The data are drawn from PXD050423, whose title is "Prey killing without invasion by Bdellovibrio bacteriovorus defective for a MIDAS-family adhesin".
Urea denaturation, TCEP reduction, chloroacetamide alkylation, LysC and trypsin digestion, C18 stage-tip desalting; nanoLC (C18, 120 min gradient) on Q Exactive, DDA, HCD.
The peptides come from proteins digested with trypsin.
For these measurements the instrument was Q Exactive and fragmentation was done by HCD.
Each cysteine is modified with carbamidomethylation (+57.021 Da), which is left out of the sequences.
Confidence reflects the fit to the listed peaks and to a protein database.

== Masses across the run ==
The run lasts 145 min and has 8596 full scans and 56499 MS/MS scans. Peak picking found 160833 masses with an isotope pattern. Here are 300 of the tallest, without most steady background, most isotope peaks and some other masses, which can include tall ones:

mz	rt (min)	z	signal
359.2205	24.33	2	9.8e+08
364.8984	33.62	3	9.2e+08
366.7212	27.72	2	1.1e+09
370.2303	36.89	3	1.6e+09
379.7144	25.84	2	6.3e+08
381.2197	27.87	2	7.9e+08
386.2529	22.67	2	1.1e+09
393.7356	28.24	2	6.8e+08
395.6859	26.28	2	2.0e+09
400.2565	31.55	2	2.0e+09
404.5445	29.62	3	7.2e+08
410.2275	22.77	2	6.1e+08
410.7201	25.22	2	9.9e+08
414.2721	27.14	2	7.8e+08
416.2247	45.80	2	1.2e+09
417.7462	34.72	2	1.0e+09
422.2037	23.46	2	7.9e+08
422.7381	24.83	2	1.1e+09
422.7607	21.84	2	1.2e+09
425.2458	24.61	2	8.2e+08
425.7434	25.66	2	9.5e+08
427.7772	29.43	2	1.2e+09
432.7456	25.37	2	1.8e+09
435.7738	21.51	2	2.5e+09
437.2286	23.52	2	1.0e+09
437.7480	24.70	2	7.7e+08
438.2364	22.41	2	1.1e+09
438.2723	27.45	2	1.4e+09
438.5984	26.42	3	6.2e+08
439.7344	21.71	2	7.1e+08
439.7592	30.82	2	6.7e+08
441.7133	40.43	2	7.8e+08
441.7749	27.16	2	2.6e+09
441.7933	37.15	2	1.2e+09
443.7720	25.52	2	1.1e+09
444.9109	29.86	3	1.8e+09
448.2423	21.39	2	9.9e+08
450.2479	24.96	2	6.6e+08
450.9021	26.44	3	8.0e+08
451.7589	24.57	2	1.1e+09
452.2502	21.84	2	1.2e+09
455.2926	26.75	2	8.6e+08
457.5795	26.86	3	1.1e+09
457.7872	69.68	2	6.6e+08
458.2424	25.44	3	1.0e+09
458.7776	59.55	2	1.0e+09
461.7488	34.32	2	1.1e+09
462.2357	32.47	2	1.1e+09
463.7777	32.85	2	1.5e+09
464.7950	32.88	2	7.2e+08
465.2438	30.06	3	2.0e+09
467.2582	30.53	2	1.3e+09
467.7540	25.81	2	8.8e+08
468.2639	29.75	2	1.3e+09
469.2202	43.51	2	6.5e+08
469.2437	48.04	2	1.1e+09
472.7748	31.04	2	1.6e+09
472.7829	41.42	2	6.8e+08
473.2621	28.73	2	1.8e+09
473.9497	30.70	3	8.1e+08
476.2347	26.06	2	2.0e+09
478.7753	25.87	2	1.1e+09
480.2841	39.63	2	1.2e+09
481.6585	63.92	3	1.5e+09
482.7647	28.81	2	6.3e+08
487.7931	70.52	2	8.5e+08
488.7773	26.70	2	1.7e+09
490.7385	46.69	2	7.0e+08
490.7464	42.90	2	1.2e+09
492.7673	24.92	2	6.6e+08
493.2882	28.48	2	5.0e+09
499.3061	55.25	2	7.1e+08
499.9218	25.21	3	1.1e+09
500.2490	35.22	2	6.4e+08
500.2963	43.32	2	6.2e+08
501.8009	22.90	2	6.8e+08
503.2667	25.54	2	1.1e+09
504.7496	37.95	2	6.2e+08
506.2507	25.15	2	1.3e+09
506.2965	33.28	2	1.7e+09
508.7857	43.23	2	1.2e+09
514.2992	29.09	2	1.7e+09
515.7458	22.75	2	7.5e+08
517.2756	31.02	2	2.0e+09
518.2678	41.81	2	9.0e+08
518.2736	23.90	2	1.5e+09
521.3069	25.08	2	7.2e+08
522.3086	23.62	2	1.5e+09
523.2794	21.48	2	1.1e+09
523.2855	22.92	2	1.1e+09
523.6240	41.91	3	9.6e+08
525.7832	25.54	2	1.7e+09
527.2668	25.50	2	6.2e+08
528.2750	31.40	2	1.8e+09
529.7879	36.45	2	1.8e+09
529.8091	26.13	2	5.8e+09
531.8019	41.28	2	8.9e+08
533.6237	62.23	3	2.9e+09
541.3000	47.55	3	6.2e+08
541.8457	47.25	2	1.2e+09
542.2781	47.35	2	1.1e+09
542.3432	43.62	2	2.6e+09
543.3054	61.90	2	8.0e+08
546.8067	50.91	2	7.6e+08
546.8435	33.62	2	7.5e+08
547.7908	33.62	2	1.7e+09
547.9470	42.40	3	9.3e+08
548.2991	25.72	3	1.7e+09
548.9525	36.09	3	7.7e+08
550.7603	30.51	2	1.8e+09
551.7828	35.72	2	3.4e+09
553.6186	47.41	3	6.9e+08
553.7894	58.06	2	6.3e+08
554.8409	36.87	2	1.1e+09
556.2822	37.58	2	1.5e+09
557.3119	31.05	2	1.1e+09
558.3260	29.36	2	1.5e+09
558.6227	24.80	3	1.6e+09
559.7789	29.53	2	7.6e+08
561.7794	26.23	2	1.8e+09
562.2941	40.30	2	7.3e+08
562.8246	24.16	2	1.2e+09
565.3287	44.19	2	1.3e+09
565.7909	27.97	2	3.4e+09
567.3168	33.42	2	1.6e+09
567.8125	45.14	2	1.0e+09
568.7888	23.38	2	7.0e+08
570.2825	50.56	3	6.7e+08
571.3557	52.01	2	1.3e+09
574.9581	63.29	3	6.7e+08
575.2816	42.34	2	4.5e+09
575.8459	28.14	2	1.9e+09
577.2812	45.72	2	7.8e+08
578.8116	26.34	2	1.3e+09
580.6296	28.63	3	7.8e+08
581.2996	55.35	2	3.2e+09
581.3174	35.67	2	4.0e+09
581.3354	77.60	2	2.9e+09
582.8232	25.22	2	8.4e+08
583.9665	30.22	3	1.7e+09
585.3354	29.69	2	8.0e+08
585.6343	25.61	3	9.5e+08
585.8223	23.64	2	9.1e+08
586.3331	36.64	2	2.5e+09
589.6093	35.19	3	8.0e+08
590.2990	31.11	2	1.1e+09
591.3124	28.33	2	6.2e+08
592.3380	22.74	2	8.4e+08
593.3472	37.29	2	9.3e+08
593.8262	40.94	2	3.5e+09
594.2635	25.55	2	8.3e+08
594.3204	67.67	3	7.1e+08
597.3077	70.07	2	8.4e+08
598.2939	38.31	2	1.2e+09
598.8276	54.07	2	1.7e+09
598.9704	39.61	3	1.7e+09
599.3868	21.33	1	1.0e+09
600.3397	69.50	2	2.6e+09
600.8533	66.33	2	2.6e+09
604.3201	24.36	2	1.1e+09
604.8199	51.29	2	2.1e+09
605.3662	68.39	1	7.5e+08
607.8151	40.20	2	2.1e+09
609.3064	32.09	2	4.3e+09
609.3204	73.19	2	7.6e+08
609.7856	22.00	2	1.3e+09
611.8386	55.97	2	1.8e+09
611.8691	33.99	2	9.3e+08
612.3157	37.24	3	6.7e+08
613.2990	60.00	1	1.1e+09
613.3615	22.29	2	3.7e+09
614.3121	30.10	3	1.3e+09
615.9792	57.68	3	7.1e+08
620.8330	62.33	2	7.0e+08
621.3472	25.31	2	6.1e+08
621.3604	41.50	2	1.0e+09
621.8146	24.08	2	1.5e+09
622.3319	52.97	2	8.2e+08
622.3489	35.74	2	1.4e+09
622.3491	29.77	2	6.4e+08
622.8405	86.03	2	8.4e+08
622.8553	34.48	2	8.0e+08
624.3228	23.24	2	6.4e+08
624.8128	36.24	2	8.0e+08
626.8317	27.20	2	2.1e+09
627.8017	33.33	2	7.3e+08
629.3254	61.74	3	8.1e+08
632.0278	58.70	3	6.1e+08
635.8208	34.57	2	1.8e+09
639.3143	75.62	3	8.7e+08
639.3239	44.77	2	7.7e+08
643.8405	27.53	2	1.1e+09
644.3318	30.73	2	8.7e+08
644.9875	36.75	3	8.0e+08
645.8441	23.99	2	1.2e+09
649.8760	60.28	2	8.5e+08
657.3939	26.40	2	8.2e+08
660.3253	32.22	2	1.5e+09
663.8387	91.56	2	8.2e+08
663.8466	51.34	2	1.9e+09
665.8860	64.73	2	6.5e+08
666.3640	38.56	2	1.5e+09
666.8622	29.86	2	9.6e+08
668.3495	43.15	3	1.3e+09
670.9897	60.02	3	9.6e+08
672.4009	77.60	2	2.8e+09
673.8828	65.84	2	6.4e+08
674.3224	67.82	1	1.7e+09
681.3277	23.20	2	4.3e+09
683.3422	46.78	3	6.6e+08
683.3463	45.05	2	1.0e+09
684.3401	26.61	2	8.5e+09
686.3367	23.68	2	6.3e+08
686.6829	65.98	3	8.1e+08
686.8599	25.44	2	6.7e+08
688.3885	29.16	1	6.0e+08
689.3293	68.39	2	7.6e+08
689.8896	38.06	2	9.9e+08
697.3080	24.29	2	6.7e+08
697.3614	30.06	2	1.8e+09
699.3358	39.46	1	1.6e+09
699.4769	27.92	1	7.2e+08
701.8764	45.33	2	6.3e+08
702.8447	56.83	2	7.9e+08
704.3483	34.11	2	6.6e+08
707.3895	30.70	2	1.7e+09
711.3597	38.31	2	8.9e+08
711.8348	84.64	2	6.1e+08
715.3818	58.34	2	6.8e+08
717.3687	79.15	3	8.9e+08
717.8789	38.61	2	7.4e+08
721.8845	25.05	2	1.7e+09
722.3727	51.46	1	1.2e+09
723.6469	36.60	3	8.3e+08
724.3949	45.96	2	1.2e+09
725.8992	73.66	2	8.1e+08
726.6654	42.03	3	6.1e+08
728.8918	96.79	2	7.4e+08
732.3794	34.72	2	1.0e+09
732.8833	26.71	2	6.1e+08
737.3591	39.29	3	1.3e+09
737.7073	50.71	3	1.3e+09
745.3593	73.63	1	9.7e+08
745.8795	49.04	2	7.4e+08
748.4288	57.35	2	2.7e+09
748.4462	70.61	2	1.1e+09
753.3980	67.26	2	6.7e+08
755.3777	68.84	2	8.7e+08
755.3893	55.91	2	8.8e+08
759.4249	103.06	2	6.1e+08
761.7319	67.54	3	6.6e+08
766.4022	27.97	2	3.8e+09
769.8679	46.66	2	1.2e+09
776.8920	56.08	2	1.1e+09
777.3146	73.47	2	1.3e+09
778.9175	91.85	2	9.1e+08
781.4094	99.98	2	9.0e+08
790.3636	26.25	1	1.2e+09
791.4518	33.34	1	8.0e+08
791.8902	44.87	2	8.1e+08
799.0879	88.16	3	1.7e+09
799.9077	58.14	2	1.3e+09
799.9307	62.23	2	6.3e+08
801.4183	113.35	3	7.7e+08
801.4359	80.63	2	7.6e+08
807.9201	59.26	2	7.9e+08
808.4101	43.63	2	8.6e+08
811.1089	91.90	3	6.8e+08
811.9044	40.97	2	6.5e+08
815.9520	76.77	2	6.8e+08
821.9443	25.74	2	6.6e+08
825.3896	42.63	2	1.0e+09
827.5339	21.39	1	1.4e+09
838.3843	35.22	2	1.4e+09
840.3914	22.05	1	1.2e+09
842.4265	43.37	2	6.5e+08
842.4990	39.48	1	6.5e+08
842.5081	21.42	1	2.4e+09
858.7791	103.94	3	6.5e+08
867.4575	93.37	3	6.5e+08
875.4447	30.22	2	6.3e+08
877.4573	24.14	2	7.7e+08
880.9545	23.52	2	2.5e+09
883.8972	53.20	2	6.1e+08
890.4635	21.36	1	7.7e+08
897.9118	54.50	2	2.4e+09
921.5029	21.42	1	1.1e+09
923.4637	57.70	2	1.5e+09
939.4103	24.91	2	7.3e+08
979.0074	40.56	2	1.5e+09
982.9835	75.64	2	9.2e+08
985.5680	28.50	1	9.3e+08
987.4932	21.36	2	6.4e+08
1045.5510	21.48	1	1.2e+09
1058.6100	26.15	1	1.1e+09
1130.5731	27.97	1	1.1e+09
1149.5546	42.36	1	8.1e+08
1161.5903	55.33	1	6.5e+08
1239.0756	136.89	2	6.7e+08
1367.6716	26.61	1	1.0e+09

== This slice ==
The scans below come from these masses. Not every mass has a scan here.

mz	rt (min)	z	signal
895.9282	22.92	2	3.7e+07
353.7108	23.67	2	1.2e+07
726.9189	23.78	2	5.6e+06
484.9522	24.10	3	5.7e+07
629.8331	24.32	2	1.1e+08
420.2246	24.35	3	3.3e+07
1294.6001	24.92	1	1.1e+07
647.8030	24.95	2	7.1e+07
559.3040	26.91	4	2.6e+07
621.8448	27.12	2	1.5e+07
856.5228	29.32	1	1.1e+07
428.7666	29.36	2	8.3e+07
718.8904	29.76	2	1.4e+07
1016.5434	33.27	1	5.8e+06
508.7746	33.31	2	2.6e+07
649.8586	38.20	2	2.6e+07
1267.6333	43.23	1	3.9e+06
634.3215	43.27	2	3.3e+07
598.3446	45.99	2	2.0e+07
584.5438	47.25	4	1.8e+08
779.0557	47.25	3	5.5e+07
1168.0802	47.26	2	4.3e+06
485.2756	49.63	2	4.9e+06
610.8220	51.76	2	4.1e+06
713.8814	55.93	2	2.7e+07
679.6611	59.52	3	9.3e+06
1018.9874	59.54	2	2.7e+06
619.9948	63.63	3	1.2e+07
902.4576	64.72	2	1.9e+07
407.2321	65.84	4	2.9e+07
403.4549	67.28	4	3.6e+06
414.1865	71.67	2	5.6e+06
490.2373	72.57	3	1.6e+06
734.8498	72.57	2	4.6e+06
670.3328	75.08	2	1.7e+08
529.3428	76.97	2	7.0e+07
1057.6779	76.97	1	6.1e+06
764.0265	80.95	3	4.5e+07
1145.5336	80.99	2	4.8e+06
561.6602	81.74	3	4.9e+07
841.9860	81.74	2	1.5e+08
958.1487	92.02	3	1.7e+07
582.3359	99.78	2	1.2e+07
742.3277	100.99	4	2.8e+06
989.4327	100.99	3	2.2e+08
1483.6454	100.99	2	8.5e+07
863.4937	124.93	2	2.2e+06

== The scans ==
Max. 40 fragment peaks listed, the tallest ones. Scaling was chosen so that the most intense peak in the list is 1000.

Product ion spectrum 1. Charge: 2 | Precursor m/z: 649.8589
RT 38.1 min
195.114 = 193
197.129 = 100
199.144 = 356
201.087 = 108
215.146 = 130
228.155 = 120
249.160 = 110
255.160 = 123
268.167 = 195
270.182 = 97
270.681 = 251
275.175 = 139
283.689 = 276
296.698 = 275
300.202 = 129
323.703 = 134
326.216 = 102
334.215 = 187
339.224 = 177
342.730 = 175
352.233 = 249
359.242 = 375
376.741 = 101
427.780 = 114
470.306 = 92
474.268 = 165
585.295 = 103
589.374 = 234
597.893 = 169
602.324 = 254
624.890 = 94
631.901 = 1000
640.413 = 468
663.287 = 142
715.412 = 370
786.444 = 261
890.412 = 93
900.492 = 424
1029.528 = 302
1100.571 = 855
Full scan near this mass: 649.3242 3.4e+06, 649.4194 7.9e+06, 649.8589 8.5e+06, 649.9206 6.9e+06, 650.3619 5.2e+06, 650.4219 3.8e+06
Assignments:
359.24  y3 +ALR
474.27  y4 +D
602.32  y5 +Q
715.41  y6 +L
786.44  y7 +A
900.49  y8 +N
1029.53  y9 +E
1100.57  y10 +A
199.14  b2 +VV
270.18  b3 +A
585.30  y5-NH3
Possible sequences: {"VVAENALQDALR": 0.99}

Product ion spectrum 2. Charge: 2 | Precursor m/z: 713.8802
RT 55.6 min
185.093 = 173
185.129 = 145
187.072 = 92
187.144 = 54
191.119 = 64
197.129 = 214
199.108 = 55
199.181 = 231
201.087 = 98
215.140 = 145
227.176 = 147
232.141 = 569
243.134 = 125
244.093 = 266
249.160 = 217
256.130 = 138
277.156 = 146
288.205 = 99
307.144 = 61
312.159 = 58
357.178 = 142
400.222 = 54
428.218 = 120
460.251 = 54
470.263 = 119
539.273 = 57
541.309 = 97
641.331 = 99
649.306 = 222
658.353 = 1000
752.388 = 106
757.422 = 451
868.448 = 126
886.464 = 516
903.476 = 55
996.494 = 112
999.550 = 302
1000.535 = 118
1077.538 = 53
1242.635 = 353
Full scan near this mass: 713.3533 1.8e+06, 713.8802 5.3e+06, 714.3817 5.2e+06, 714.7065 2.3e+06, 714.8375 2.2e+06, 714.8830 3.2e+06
Assignments:
232.14  y2 +GR
460.25  y4 +LD
658.35  y6 +PT
757.42  y7 +V
886.46  y8 +E
999.55  y9 +I
1242.64  y12 +GGE
185.13  b2 +AL
428.22  b5 +GGE
641.33  y6-NH3
868.45  y8-H2O
400.22  a5
187.07  internal-GE
187.14  internal-TL-CO
197.13  internal-VP
199.11  internal-PT
215.14  internal-TL
243.13  internal-EI
244.09  internal-GGE
357.18  internal-LGGE
Possible sequences: {"ALGGEIEVPTLDGR": 0.99}

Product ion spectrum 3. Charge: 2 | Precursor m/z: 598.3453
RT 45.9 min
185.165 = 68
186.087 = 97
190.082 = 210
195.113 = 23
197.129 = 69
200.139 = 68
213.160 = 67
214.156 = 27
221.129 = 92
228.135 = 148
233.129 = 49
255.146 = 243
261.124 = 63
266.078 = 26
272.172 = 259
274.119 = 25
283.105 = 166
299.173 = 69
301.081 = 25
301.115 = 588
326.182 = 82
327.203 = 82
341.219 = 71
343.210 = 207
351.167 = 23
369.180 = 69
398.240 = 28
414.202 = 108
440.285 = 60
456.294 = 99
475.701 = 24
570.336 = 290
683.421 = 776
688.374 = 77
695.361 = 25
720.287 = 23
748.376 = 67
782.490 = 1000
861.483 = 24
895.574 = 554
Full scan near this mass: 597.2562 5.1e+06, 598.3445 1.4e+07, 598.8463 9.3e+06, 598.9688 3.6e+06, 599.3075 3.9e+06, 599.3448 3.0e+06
Assignments:
272.17  y2 +PR
343.21  y3 +A
456.29  y4 +I
570.34  y5 +N
683.42  y6 +L
782.49  y7 +V
895.57  y8 +I
301.12  b3 +DGQ
414.20  b4 +I
255.15  y2-NH3
326.18  y3-NH3
283.11  b3-H2O
185.17  internal-IV-CO
186.09  internal-GQ
200.14  internal-LN-CO
213.16  internal-IV
228.14  internal-LN
299.17  internal-GQI
327.20  internal-VLN
341.22  internal-QIV
398.24  internal-GQIV
440.29  internal-IVLN
Possible sequences: {"DGQIVLNIAPR": 0.99}

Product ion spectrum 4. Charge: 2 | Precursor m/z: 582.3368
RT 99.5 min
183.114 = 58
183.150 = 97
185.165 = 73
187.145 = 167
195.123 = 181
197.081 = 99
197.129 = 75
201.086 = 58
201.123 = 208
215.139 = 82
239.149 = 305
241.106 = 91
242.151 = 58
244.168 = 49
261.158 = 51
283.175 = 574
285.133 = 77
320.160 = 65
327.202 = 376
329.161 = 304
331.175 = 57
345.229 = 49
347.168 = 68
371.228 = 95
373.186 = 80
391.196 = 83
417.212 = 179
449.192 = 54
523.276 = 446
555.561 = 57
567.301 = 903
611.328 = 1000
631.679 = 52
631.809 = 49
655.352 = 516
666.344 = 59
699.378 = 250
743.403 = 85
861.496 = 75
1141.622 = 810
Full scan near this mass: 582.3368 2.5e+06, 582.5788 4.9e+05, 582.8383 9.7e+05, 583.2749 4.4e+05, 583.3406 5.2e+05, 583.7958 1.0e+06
Assignments: nothing assigned
Possible sequences: unknown

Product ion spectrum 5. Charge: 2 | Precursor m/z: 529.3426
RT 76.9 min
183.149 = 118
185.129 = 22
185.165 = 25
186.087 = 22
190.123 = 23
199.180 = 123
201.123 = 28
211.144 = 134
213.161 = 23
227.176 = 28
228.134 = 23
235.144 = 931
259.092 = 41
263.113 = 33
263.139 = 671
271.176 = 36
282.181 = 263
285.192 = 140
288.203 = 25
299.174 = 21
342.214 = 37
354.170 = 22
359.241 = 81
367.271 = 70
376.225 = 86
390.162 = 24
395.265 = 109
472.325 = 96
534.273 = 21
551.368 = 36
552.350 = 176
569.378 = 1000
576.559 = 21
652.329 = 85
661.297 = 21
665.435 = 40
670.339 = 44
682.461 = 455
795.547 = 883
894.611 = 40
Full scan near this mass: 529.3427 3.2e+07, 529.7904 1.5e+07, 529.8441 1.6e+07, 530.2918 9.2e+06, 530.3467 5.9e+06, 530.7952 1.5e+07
Assignments:
288.20  y2 +LR
359.24  y3 +A
472.33  y4 +L
569.38  y5 +P
285.19  y5++
682.46  y6 +L
795.55  y7 +I
894.61  y8 +V
263.14  b2 +YV
376.23  b3 +I
271.18  y2-NH3
342.21  y3-NH3
552.35  y5-NH3
665.44  y6-NH3
235.14  a2
183.15  internal-LP-CO
185.13  internal-LA
185.17  internal-VI-CO
199.18  internal-IL-CO
211.14  internal-LP
213.16  internal-VI
227.18  internal-IL
282.18  internal-PLA
395.27  internal-LPLA
Possible sequences: {"YVILPLALR": 0.99}

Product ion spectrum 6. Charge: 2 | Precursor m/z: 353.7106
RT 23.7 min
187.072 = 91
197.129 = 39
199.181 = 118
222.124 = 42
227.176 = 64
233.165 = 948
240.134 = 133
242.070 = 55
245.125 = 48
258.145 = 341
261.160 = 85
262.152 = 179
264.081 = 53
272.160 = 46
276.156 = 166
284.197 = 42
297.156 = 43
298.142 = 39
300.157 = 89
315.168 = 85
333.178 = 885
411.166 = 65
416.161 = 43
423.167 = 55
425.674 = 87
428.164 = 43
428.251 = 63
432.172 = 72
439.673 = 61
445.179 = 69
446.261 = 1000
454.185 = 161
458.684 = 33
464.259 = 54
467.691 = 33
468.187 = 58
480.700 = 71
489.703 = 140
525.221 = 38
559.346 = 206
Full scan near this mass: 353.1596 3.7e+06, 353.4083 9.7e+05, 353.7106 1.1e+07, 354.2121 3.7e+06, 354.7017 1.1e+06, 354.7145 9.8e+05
Assignments:
333.18  y4
446.26  y5 +L
559.35  y6 +L
261.16  b2 +FL
315.17  y4-H2O
428.25  y5-H2O
233.17  a2
199.18  internal-LL-CO
227.18  internal-LL
Possible sequences: {"FLLATAA": 0.80, "none of these": 0.20}

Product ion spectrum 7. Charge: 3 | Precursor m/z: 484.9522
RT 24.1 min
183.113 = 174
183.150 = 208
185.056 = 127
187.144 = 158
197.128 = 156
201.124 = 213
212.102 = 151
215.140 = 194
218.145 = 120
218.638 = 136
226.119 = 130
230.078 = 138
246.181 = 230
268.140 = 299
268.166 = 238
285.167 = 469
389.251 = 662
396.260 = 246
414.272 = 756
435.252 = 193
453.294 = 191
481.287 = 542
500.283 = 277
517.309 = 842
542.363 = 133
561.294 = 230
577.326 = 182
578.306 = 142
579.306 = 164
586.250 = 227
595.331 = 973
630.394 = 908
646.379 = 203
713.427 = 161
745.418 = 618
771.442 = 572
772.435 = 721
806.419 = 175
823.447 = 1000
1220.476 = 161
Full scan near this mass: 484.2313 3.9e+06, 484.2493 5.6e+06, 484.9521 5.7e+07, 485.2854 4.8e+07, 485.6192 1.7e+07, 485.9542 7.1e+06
Assignments:
389.25  y3 +TIR
517.31  y4 +Q
630.39  y5 +L
745.42  y6 +D
285.17  b2 +QR
481.29  b4 +PV
595.33  b5 +N
823.45  b7 +LD
500.28  y4-NH3
268.14  b2-NH3
577.33  b5-H2O
578.31  b5-NH3
806.42  b7-NH3
453.29  a4
187.14  internal-TI-CO
197.13  internal-PV
215.14  internal-TI
Possible sequences: {"QRPVNLDLQTIR": 0.90}

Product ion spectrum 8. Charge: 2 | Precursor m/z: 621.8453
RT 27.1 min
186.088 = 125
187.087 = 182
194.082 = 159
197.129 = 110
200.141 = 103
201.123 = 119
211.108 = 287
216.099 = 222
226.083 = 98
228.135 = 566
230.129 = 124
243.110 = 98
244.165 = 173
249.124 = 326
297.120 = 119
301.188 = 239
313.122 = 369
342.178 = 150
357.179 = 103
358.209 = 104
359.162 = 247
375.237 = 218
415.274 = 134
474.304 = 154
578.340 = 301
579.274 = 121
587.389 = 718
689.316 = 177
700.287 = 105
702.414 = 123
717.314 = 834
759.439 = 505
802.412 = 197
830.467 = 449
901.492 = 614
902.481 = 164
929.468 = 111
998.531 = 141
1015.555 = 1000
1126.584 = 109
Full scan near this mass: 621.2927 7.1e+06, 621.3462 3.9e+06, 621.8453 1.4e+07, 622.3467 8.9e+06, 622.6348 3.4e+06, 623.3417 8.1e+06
Assignments:
375.24  y3 +SLR
474.30  y4 +V
587.39  y5 +I
702.41  y6 +D
759.44  y7 +G
830.47  y8 +A
1015.56  y10 +NA
228.14  b2 +VQ
342.18  b3 +N
358.21  y3-NH3
998.53  y10-NH3
1126.58  y11-NH3
211.11  b2-NH3
200.14  a2
186.09  internal-NA
201.12  internal-SL
243.11  internal-QN
357.18  internal-AGDI
Possible sequences: {"VQNAAGDIVSLR": 0.99}

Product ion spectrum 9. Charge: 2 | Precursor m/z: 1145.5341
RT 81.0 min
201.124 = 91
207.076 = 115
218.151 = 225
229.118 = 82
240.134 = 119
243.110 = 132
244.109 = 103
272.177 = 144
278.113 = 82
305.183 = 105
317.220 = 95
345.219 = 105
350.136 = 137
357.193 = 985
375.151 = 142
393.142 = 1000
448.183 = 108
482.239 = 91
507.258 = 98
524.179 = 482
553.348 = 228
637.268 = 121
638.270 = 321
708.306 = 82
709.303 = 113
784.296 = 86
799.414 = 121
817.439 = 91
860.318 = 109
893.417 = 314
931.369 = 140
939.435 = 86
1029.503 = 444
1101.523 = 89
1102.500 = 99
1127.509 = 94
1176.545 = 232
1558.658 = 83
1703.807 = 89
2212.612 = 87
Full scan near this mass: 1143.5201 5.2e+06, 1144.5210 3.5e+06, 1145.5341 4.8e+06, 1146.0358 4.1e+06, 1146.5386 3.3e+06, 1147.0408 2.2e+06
Assignments:
317.22  y3 +AVK
553.35  y5 +HV
799.41  y7 +MD
1176.55  y10 +FDD
357.19  b3 +IWG
893.42  y16-NH3++
272.18  a2
375.15  internal-WGM
Possible sequences: {"IWGMVGENQVFDDMDHVAVK": 0.80, "none of these": 0.20}

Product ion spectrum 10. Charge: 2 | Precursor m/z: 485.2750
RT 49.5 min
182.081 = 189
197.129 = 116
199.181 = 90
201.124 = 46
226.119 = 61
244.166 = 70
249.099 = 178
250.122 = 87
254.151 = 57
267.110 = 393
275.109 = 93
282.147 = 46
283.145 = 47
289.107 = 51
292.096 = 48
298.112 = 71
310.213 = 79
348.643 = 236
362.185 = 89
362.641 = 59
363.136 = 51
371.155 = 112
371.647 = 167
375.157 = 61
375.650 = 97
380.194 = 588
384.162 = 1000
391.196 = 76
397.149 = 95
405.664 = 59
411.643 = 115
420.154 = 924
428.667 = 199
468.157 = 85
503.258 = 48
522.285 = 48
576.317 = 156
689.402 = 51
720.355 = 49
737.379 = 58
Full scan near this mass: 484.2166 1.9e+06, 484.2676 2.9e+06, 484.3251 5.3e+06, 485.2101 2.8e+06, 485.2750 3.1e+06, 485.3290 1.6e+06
Assignments:
182.08  y1 +Y
267.11  b2 +EH
380.19  b3 +I
576.32  b5 +PV
689.40  b6 +L
249.10  b2-H2O
362.19  b3-H2O
310.21  internal-IPV
Possible sequences: {"EHIPVLVY": 0.98}

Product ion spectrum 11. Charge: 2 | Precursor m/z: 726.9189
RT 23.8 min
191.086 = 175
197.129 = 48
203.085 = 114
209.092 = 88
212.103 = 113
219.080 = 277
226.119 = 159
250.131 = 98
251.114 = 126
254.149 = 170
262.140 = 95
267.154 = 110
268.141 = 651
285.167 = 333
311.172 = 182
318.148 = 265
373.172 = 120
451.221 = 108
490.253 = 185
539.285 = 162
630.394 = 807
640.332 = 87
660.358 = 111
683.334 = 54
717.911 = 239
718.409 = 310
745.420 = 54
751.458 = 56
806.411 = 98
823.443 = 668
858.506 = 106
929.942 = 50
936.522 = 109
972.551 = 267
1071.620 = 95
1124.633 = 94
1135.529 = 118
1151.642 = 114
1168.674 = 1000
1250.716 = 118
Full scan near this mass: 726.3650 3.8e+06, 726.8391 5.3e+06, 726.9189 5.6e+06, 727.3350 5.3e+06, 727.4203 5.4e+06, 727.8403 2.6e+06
The same neutral mass as scan 7, at another charge and at about the same time. The peaks in common include scan 7's b2, b7, y5 and y6.
Assignments:
630.39  y5
745.42  y6 +D
858.51  y7 +L
972.55  y8 +N
1071.62  y9 +V
1168.67  y10 +P
285.17  b2 +QR
823.44  b7
936.52  b8 +L
1151.64  y10-NH3
267.15  b2-H2O
268.14  b2-NH3
806.41  b7-NH3
717.91  parent-H2O++
718.41  parent-NH3++
197.13  internal-PV
311.17  internal-PVN
539.29  internal-PVNLD
Possible sequences: {"QRPVNLDLQTIR": 0.99}

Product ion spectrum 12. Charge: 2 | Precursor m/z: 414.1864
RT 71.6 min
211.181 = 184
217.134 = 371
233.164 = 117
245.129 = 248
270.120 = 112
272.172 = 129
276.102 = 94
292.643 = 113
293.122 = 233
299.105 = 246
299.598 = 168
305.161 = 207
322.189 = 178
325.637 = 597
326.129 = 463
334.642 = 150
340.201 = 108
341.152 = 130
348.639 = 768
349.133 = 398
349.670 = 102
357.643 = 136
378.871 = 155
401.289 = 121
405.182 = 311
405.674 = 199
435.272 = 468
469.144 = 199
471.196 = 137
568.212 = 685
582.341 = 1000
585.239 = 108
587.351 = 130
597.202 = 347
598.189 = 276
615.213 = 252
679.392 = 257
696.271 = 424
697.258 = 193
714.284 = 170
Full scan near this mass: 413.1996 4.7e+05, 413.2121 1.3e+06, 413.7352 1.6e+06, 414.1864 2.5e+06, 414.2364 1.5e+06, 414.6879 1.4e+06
Assignments: nothing assigned
Possible sequences: no reliable match

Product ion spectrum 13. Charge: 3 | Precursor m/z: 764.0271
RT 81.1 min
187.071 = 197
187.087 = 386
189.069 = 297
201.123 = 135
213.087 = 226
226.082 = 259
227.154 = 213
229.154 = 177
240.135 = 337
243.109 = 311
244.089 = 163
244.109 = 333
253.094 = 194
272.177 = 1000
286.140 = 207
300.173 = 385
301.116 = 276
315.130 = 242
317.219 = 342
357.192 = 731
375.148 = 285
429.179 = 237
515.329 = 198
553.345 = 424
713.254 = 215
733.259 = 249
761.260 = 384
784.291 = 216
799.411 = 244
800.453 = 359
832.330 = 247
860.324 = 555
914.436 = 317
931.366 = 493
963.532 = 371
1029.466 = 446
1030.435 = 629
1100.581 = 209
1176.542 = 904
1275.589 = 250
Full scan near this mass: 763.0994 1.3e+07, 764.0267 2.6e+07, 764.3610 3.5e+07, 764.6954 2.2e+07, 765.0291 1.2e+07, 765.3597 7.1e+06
Assignments:
317.22  y3 +AVK
553.35  y5 +HV
799.41  y7 +MD
914.44  y8 +D
1029.47  y9 +D
1176.54  y10 +F
1275.59  y11 +V
300.17  b2 +IW
357.19  b3 +G
229.15  y2-NH3
272.18  a2
286.14  internal-VGE
301.12  internal-GEN
375.15  internal-WGM
Possible sequences: {"IWGMVGENQVFDDMDHVAVK": 0.90}

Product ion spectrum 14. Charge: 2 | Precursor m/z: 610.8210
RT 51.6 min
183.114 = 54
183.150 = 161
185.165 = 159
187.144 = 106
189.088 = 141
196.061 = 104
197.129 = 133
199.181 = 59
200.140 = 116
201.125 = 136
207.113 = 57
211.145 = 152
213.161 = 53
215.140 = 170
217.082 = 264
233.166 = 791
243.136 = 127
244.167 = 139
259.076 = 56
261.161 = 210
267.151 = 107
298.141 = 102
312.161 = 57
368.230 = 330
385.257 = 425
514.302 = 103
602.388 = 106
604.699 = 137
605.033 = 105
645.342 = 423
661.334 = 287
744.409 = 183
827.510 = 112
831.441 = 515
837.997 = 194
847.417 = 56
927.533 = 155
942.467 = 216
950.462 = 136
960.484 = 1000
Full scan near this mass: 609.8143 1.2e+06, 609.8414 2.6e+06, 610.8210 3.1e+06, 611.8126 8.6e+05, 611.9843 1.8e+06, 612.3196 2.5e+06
Assignments:
385.26  y3 +PLR
514.30  y4 +E
645.34  y5 +M
744.41  y6 +V
831.44  y7 +S
960.48  y8 +E
261.16  b2 +FI
368.23  y3-NH3
942.47  y8-H2O
233.17  a2
183.15  internal-PL-CO
189.09  internal-ES-CO
211.15  internal-PL
215.14  internal-IE-CO
217.08  internal-ES
243.14  internal-IE
Possible sequences: {"FIESVMEPLR": 0.99}

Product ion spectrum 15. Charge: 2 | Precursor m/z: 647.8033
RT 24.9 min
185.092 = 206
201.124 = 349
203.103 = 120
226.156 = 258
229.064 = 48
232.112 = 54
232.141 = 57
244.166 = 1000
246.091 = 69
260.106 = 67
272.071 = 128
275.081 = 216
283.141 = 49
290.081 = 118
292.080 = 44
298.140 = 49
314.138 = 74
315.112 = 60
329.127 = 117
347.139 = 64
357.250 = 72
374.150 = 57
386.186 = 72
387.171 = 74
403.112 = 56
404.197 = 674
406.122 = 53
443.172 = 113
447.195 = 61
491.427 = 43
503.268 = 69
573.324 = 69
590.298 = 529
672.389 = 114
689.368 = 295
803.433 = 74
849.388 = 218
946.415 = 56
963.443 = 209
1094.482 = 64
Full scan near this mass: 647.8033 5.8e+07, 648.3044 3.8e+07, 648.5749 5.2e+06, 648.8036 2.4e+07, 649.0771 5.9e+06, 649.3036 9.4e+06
Assignments:
244.17  y2 +PK
404.20  y3 +C
503.27  y4 +V
590.30  y5 +S
689.37  y6 +V
963.44  y8 +NC
1094.48  y9 +M
201.12  b2 +SI
226.16  y2-H2O
386.19  y3-H2O
387.17  y3-NH3
946.42  y8-NH3
232.11  internal-CV-CO
246.09  internal-MN
260.11  internal-CV
275.08  internal-NC
329.13  internal-CVS-H2O
347.14  internal-CVS
374.15  internal-NCV
406.12  internal-MNC
Possible sequences: {"SIMNCVSVCPK": 0.99}

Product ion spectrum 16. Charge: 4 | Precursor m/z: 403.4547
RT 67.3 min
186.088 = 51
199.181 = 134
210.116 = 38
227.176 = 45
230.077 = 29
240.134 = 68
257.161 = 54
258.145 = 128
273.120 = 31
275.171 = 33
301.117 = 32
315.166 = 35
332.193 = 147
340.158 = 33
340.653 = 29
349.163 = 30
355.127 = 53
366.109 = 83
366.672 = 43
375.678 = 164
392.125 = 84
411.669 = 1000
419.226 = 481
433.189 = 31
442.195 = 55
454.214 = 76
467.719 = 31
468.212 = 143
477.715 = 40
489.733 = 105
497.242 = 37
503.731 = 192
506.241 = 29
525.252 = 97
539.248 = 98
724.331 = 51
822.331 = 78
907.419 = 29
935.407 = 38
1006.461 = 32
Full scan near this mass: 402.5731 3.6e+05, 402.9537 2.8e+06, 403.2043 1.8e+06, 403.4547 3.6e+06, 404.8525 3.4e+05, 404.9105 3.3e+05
Assignments: nothing assigned
Possible sequences: unknown

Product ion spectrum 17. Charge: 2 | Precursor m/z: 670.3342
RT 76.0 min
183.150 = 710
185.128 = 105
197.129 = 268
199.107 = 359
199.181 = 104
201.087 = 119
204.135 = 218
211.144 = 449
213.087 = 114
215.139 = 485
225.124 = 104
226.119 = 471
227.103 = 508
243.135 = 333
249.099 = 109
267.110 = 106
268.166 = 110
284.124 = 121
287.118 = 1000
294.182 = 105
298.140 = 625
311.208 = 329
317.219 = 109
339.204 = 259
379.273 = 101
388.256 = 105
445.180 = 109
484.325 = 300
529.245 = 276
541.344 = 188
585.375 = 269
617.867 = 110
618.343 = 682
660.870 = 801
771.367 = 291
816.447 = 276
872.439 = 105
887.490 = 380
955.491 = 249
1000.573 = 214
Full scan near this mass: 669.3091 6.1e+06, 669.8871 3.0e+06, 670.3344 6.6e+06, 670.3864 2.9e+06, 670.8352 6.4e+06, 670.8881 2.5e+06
Assignments:
287.12  y2 +HM
529.25  y4 +LE
771.37  y6 +LE
955.49  y8 +AI
Possible sequences: {"TGPEAILELEHM": 0.70, "none of these": 0.30}

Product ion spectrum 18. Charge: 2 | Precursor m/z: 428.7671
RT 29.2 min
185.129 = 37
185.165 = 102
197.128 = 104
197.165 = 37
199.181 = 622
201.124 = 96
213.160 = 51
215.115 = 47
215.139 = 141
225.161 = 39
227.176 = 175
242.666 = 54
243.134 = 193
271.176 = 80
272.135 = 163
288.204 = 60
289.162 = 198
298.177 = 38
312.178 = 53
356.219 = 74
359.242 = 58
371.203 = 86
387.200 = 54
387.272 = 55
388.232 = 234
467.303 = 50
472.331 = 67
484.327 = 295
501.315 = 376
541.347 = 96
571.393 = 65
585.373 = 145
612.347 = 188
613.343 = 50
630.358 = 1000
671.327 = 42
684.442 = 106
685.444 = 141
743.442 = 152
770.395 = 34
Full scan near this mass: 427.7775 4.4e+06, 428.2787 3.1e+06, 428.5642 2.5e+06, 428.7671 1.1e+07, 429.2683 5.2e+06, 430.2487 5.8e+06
Assignments:
289.16  y3 +GGR
388.23  y4 +V
501.32  y5 +L
630.36  y6 +E
743.44  y7 +I
227.18  b2 +LI
356.22  b3 +E
215.12  y2-NH3
272.14  y3-NH3
371.20  y4-NH3
612.35  y6-H2O
199.18  a2
185.17  internal-LV-CO
213.16  internal-LV
215.14  internal-IE-CO
243.13  internal-IE
Possible sequences: {"LIELVGGR": 0.99}
Likely interfering peptide: GLVTPVLR (2+), giving y2 288.20, y3 387.27, y4 484.33, y5 585.37, y6 684.44

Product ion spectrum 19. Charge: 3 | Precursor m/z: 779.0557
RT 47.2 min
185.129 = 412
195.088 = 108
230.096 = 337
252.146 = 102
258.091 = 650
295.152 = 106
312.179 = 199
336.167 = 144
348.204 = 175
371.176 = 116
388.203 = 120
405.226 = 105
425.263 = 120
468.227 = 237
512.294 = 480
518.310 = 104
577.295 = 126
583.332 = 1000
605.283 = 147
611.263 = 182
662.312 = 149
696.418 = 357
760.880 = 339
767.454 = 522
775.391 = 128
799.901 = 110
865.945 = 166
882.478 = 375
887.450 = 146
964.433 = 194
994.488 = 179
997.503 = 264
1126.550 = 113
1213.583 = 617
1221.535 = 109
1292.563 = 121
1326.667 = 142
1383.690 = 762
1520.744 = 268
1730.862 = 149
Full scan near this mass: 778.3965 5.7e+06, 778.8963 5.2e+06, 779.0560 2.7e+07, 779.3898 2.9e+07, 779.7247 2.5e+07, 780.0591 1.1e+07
Assignments:
312.18  y2 +HR
425.26  y3 +I
512.29  y4 +S
583.33  y5 +A
696.42  y6 +I
767.45  y7 +A
882.48  y8 +D
997.50  y9 +D
1126.55  y10 +E
1213.58  y11 +S
1326.67  y12 +I
1383.69  y13 +G
1520.74  y14 +H
760.88  y14++
865.95  y16++ +PL
994.49  y18++ +PC
185.13  b2 +AL
295.15  y2-NH3
195.09  internal-HG
230.10  internal-PC-CO
258.09  internal-PC
348.20  internal-PLH
371.18  internal-CPL
405.23  internal-PLHG
468.23  internal-PCPL
518.31  internal-PLHGI
605.28  internal-PCPLH
662.31  internal-PCPLHG
Possible sequences: {"ALYPCPLHGISEDDAIASIHR": 0.99}

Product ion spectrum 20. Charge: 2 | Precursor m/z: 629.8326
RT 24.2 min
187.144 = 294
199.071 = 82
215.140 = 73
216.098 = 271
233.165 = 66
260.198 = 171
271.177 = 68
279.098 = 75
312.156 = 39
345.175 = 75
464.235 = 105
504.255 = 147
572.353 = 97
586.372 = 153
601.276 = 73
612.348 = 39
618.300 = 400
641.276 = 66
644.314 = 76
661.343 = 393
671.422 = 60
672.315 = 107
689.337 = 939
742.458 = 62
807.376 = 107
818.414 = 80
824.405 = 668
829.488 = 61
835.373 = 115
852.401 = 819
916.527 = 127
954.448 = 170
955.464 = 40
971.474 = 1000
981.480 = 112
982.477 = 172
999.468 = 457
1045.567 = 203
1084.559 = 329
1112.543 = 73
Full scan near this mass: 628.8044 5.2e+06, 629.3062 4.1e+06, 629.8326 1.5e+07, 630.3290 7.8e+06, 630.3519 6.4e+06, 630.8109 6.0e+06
Assignments:
260.20  y2 +IK
504.26  b4
618.30  b5 +N
689.34  b6 +A
345.18  b6++
852.40  b7 +Y
999.47  b8 +F
1112.54  b9 +I
1084.56  y9-H2O
601.28  b5-NH3
672.32  b6-NH3
835.37  b7-NH3
661.34  a6
824.41  a7
971.47  a8
Possible sequences: {"RFAENAYFIK": 0.99}

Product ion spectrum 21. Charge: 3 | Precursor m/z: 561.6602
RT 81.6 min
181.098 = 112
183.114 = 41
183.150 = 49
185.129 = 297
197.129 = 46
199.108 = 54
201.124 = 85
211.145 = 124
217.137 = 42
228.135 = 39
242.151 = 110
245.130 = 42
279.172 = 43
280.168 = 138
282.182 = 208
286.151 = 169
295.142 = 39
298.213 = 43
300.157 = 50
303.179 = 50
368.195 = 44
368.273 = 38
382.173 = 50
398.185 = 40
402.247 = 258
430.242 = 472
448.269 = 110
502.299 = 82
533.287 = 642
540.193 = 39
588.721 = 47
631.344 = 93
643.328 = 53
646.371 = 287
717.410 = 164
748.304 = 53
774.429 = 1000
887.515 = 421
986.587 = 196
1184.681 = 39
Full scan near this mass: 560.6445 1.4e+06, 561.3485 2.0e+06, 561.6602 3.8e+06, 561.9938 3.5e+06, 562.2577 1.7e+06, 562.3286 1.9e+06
Assignments:
303.18  y2 +QR
402.25  y3 +V
533.29  y4 +M
646.37  y5 +I
717.41  y6 +A
774.43  y7 +G
887.52  y8 +I
986.59  y9 +V
1184.68  y11 +PT
185.13  b2 +AL
298.21  b3 +I
286.15  y2-NH3
181.10  internal-PT-H2O
183.11  internal-IS-H2O
199.11  internal-PT
201.12  internal-IS
217.14  internal-IM-CO
228.14  internal-VQ
242.15  internal-IGA
245.13  internal-IM
Possible sequences: {"ALISNPTVIGAIMVQR": 0.99}

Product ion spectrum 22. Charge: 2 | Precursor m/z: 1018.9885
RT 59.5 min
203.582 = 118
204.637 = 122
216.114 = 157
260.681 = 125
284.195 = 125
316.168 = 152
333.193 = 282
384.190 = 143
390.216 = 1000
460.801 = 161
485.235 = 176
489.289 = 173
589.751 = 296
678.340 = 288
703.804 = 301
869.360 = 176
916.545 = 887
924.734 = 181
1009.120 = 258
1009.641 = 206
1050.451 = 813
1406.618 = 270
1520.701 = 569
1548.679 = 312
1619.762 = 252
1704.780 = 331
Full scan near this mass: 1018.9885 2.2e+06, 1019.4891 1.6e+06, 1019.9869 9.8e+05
Assignments:
333.19  y2 +WK
390.22  y3 +G
489.29  y4 +V
678.34  b5
1050.45  b8 +PCD
589.75  b9++ +Q
1406.62  b11 +VE
703.80  b11++
1548.68  b13 +AA
1704.78  b15 +VG
316.17  y2-NH3
1520.70  a13
Possible sequences: {"FSTWRPCDQVEAAVGWK": 0.90}

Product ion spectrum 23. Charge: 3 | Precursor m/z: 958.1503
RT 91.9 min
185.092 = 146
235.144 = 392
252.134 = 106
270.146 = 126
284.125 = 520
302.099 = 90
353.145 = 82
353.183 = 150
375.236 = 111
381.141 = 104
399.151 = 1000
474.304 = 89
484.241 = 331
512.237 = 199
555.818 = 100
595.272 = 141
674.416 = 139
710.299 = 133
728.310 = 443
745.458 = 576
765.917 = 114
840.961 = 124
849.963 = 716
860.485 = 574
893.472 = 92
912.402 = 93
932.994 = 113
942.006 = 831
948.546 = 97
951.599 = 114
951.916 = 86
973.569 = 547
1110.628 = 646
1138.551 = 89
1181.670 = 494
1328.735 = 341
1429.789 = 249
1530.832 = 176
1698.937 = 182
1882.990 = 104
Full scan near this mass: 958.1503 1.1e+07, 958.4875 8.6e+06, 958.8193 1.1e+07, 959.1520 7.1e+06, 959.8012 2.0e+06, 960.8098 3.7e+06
Assignments:
375.24  y3 +LSR
474.30  y4 +V
674.42  y6 +TV
745.46  y7 +A
860.49  y8 +D
973.57  y9 +L
1110.63  y10 +H
555.82  y10++
1181.67  y11 +A
1328.74  y12 +F
1429.79  y13 +T
1530.83  y14 +T
765.92  y14++
849.96  y16++ +PA
893.47  y17++ +S
1882.99  y18 +P
942.01  y18++
840.96  y16-H2O++
932.99  y18-H2O++
235.14  a2
185.09  internal-PS
252.13  internal-PAT-H2O
270.15  internal-PAT
284.13  internal-PAD
302.10  internal-ADD
353.18  internal-PSPA
399.15  internal-PADD
512.24  internal-PADDL
Possible sequences: {"YVPADDLTDPSPATTFAHLDATVVLSR": 0.99}

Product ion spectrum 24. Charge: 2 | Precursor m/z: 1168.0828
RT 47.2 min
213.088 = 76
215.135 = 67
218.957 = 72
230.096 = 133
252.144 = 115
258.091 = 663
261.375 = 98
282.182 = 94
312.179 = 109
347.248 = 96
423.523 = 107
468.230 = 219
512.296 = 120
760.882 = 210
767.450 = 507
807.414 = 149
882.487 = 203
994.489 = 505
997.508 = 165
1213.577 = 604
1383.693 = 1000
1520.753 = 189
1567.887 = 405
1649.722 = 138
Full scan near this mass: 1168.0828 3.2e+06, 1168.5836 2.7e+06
The same neutral mass as scan 19, in a different charge state and at about the same time. The peaks in common include that scan's y7, y8, y9, y11, y13, y14, y14++ and y18++.
Assignments:
312.18  y2 +HR
512.30  y4 +SI
767.45  y7 +AIA
882.49  y8 +D
997.51  y9 +D
1213.58  y11 +SE
1383.69  y13 +GI
1520.75  y14 +H
760.88  y14++
994.49  y18++
230.10  internal-PC-CO
258.09  internal-PC
468.23  internal-PCPL
Possible sequences: {"ALYPCPLHGISEDDAIASIHR": 0.90}

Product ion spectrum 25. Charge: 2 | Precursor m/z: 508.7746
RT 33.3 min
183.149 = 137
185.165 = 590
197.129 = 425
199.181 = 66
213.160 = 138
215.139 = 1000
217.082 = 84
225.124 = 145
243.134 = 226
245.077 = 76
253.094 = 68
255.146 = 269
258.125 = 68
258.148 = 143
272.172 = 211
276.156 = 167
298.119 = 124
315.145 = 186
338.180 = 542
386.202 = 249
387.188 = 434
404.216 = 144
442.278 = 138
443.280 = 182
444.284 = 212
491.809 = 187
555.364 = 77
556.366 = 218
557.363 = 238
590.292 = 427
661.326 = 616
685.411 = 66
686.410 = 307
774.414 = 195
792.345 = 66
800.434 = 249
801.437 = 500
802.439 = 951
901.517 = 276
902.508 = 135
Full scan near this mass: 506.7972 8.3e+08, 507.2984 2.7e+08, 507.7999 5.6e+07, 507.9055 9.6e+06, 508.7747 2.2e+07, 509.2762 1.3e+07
Assignments:
276.16  y2 +EK
404.22  y3 +Q
590.29  y4 +W
661.33  y5 +A
774.41  y6 +L
243.13  b2 +EL
258.15  y2-H2O
386.20  y3-H2O
387.19  y3-NH3
225.12  b2-H2O
215.14  a2
Possible sequences: {"ELLAWQEK": 0.99}

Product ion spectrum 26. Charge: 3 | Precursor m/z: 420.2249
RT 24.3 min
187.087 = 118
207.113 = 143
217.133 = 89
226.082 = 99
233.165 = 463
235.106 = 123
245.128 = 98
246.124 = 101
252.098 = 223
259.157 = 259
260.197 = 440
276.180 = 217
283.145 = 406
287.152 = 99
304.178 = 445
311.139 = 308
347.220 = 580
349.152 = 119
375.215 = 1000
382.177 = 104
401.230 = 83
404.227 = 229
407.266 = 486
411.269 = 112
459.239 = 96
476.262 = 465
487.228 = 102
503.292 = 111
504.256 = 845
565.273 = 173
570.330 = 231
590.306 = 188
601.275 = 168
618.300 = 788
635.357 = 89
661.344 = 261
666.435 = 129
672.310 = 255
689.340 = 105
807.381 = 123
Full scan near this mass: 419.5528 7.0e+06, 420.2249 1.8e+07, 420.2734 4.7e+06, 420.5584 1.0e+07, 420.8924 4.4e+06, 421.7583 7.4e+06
Same neutral mass as scan 20, at another charge and at about the same time. Shared peaks include scan 20's b4, b5, b6 and y2.
Assignments:
260.20  y2 +IK
407.27  y3 +F
570.33  y4 +Y
304.18  b2 +RF
375.22  b3 +A
504.26  b4 +E
618.30  b5 +N
689.34  b6 +A
287.15  b2-NH3
487.23  b4-NH3
601.28  b5-NH3
672.31  b6-NH3
276.18  a2
347.22  a3
476.26  a4
590.31  a5
661.34  a6
207.11  internal-AY-CO
235.11  internal-AY
283.15  internal-YF-CO
311.14  internal-YF
349.15  internal-NAY
382.18  internal-AYF
Possible sequences: {"RFAENAYFIK": 0.99}

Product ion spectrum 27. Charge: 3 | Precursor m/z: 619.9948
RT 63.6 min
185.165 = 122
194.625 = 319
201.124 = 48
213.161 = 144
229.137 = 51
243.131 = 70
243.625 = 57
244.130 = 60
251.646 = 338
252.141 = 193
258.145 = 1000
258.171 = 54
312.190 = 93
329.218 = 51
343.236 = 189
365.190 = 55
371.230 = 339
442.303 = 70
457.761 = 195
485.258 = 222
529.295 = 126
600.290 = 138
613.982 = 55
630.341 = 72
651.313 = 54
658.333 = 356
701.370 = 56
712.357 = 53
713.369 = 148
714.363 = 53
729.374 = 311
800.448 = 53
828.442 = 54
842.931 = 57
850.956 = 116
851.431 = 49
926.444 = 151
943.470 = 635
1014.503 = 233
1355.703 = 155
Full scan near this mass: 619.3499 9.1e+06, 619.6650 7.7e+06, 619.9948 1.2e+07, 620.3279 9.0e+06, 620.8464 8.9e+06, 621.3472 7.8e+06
Assignments:
194.63  y3++ +GRR
251.65  y4++ +N
457.76  y8++
529.30  b4
658.33  b5 +E
729.37  b6 +A
365.19  b6++
828.44  b7 +V
943.47  b8 +D
1014.50  b9 +A
1355.70  b12 +LLD
485.26  y4-NH3
243.13  y4-NH3++
600.29  y5-NH3
713.37  y6-NH3
926.44  b8-NH3
630.34  a5
800.45  a7
613.98  parent-NH3+++
Possible sequences: {"RMLQEAVDALLDNGRR as its M+1 isotope": 0.90}

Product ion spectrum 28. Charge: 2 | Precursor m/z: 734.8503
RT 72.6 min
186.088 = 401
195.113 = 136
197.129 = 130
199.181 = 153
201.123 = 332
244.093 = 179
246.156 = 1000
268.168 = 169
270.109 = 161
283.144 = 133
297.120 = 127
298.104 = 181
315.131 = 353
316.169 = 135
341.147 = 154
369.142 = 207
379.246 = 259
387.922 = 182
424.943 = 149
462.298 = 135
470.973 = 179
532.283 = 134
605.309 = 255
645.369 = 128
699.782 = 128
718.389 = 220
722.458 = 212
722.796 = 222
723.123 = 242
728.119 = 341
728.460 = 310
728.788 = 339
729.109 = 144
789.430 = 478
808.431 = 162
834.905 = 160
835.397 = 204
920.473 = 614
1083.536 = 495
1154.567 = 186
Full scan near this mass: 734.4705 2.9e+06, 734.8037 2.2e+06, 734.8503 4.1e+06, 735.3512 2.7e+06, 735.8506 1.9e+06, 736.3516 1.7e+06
Assignments:
246.16  y2 +AR
605.31  y5 +IMD
718.39  y6 +L
789.43  y7 +A
920.47  y8 +M
1083.54  y9 +Y
1154.57  y10 +A
186.09  b2 +AN
315.13  b3 +E
297.12  b3-H2O
298.10  b3-NH3
369.14  b4-NH3
244.09  internal-NE
316.17  internal-MAL
Possible sequences: {"ANEAYMALIMDAR": 0.99}

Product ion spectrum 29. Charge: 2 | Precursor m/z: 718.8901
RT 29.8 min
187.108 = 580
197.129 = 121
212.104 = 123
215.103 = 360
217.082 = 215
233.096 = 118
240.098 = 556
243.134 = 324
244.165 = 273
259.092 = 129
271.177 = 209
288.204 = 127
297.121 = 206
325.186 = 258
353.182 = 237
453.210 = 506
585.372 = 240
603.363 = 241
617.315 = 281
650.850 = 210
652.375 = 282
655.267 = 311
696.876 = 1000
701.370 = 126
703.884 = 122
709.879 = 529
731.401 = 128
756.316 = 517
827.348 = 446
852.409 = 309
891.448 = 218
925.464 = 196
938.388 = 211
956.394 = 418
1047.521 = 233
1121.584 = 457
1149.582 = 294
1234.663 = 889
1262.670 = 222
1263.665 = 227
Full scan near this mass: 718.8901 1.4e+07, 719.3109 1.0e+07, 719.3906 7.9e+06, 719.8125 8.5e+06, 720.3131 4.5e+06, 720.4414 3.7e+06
Assignments: nothing assigned
Possible sequences: unidentified

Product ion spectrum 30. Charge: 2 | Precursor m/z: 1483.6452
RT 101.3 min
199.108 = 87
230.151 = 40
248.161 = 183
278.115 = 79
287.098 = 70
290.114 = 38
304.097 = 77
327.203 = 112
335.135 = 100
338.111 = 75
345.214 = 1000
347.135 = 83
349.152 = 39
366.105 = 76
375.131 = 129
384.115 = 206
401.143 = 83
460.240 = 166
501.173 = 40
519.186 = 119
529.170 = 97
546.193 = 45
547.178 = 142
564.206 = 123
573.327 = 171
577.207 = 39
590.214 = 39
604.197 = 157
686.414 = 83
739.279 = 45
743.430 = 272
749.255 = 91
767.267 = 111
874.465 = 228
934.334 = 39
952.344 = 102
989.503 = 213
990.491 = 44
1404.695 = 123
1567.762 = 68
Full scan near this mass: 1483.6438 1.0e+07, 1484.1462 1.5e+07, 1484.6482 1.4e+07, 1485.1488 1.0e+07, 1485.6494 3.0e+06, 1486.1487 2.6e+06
Assignments:
248.16  y2 +TK
345.21  y3 +P
460.24  y4 +D
573.33  y5 +L
686.41  y6 +I
743.43  y7 +G
874.47  y8 +M
989.50  y9 +D
1404.70  y13
1567.76  y14 +Y
287.10  b4
401.14  b5 +N
564.21  b6 +Y
230.15  y2-H2O
327.20  y3-H2O
384.12  b5-NH3
546.19  b6-H2O
547.18  b6-NH3
604.20  b7-NH3
767.27  b8-NH3
952.34  b10-NH3
199.11  internal-PT
278.12  internal-NY
304.10  internal-DMG
335.14  internal-GNY
349.15  internal-YNA
Possible sequences: {"GGDGNYGYNAATEEYGNMIDMGILDPTK": 0.90}

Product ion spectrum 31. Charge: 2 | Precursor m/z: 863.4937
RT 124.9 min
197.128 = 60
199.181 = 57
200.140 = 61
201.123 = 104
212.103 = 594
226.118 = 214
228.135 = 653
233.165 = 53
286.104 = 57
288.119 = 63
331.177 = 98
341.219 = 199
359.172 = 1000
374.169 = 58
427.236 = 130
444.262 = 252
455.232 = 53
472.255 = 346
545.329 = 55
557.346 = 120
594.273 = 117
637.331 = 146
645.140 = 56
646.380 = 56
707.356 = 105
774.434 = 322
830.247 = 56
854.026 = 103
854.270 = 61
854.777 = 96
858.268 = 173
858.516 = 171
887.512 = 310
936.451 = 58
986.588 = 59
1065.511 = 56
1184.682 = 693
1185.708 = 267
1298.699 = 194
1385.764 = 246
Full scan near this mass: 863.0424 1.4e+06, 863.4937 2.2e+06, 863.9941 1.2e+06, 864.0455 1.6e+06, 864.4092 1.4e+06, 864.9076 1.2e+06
Compared with scan 21, the neutral mass is about 43.01 Da heavier. Shared peaks include that scan's y5, y7, y8, y9 and y11. Shifted by that mass: scan 21's b3 to 341.22.
Assignments:
646.38  y5
774.43  y7 +GA
887.51  y8 +I
444.26  y8++
986.59  y9 +V
1184.68  y11 +PT
1385.76  y13 +SN
228.14  b2 +[Carbamyl]-AL
341.22  b3 +I
200.14  a2
201.12  internal-IS
212.10  internal-NP
Possible sequences: {"[Carbamyl]-ALISNPTVIGAIMVQR": 0.85, "none of these": 0.15}

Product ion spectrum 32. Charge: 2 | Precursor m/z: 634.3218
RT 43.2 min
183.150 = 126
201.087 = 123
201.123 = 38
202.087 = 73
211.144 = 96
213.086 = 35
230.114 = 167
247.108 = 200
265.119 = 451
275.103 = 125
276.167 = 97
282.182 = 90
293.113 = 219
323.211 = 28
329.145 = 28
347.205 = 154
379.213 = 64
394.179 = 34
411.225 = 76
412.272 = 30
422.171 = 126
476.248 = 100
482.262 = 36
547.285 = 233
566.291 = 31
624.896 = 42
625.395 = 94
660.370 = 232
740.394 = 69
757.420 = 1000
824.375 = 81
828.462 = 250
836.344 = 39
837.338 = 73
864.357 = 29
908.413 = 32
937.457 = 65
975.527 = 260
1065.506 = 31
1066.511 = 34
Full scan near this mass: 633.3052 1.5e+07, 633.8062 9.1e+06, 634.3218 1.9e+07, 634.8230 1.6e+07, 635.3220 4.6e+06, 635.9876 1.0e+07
Assignments:
276.17  y2 +TR
347.21  y3 +A
476.25  y4 +E
547.29  y5 +A
660.37  y6 +L
757.42  y7 +P
379.21  y7++
828.46  y8 +A
975.53  y9 +F
293.11  b2 +EY
740.39  y7-NH3
275.10  b2-H2O
422.17  b3-H2O
265.12  a2
183.15  internal-PL-CO
201.09  internal-AE
211.14  internal-PL
282.18  internal-APL
411.23  internal-PLAE
482.26  internal-PLAEA
Possible sequences: {"EYFAPLAEATR": 0.99}

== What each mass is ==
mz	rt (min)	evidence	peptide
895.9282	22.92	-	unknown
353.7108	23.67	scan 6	FLLATAA (uncertain)
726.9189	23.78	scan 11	QRPVNLDLQTIR
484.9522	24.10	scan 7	QRPVNLDLQTIR
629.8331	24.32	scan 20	RFAENAYFIK
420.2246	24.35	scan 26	RFAENAYFIK
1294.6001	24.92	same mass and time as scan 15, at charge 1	SIMNCVSVCPK
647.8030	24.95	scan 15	SIMNCVSVCPK
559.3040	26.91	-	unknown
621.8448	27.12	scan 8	VQNAAGDIVSLR
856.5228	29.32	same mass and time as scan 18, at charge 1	LIELVGGR
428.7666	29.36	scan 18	LIELVGGR
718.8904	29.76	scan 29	unknown
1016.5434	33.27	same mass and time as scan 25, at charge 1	ELLAWQEK
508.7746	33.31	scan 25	ELLAWQEK
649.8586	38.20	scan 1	VVAENALQDALR
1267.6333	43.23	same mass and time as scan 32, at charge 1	EYFAPLAEATR
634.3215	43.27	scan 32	EYFAPLAEATR
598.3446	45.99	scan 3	DGQIVLNIAPR
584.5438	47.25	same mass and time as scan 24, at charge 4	ALYPCPLHGISEDDAIASIHR
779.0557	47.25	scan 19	ALYPCPLHGISEDDAIASIHR
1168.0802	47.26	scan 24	ALYPCPLHGISEDDAIASIHR
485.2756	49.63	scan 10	EHIPVLVY
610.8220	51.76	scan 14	FIESVMEPLR
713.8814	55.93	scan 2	ALGGEIEVPTLDGR
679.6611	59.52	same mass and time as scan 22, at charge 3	FSTWRPCDQVEAAVGWK
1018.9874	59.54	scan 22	FSTWRPCDQVEAAVGWK
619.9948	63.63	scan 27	RMLQEAVDALLDNGRR as its M+1 isotope
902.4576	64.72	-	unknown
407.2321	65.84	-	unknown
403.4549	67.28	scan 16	unknown
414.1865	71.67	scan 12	unknown
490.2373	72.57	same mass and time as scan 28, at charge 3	ANEAYMALIMDAR
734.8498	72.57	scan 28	ANEAYMALIMDAR
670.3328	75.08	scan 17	TGPEAILELEHM (uncertain)
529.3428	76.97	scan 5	YVILPLALR
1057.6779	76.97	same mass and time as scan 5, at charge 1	YVILPLALR
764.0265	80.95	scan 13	IWGMVGENQVFDDMDHVAVK
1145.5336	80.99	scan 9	IWGMVGENQVFDDMDHVAVK (uncertain)
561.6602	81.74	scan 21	ALISNPTVIGAIMVQR
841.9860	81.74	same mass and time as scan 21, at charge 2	ALISNPTVIGAIMVQR
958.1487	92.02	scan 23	YVPADDLTDPSPATTFAHLDATVVLSR
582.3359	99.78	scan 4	unknown
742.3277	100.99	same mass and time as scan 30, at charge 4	GGDGNYGYNAATEEYGNMIDMGILDPTK
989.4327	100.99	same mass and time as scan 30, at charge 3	GGDGNYGYNAATEEYGNMIDMGILDPTK
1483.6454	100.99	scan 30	GGDGNYGYNAATEEYGNMIDMGILDPTK
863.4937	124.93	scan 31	[Carbamyl]-ALISNPTVIGAIMVQR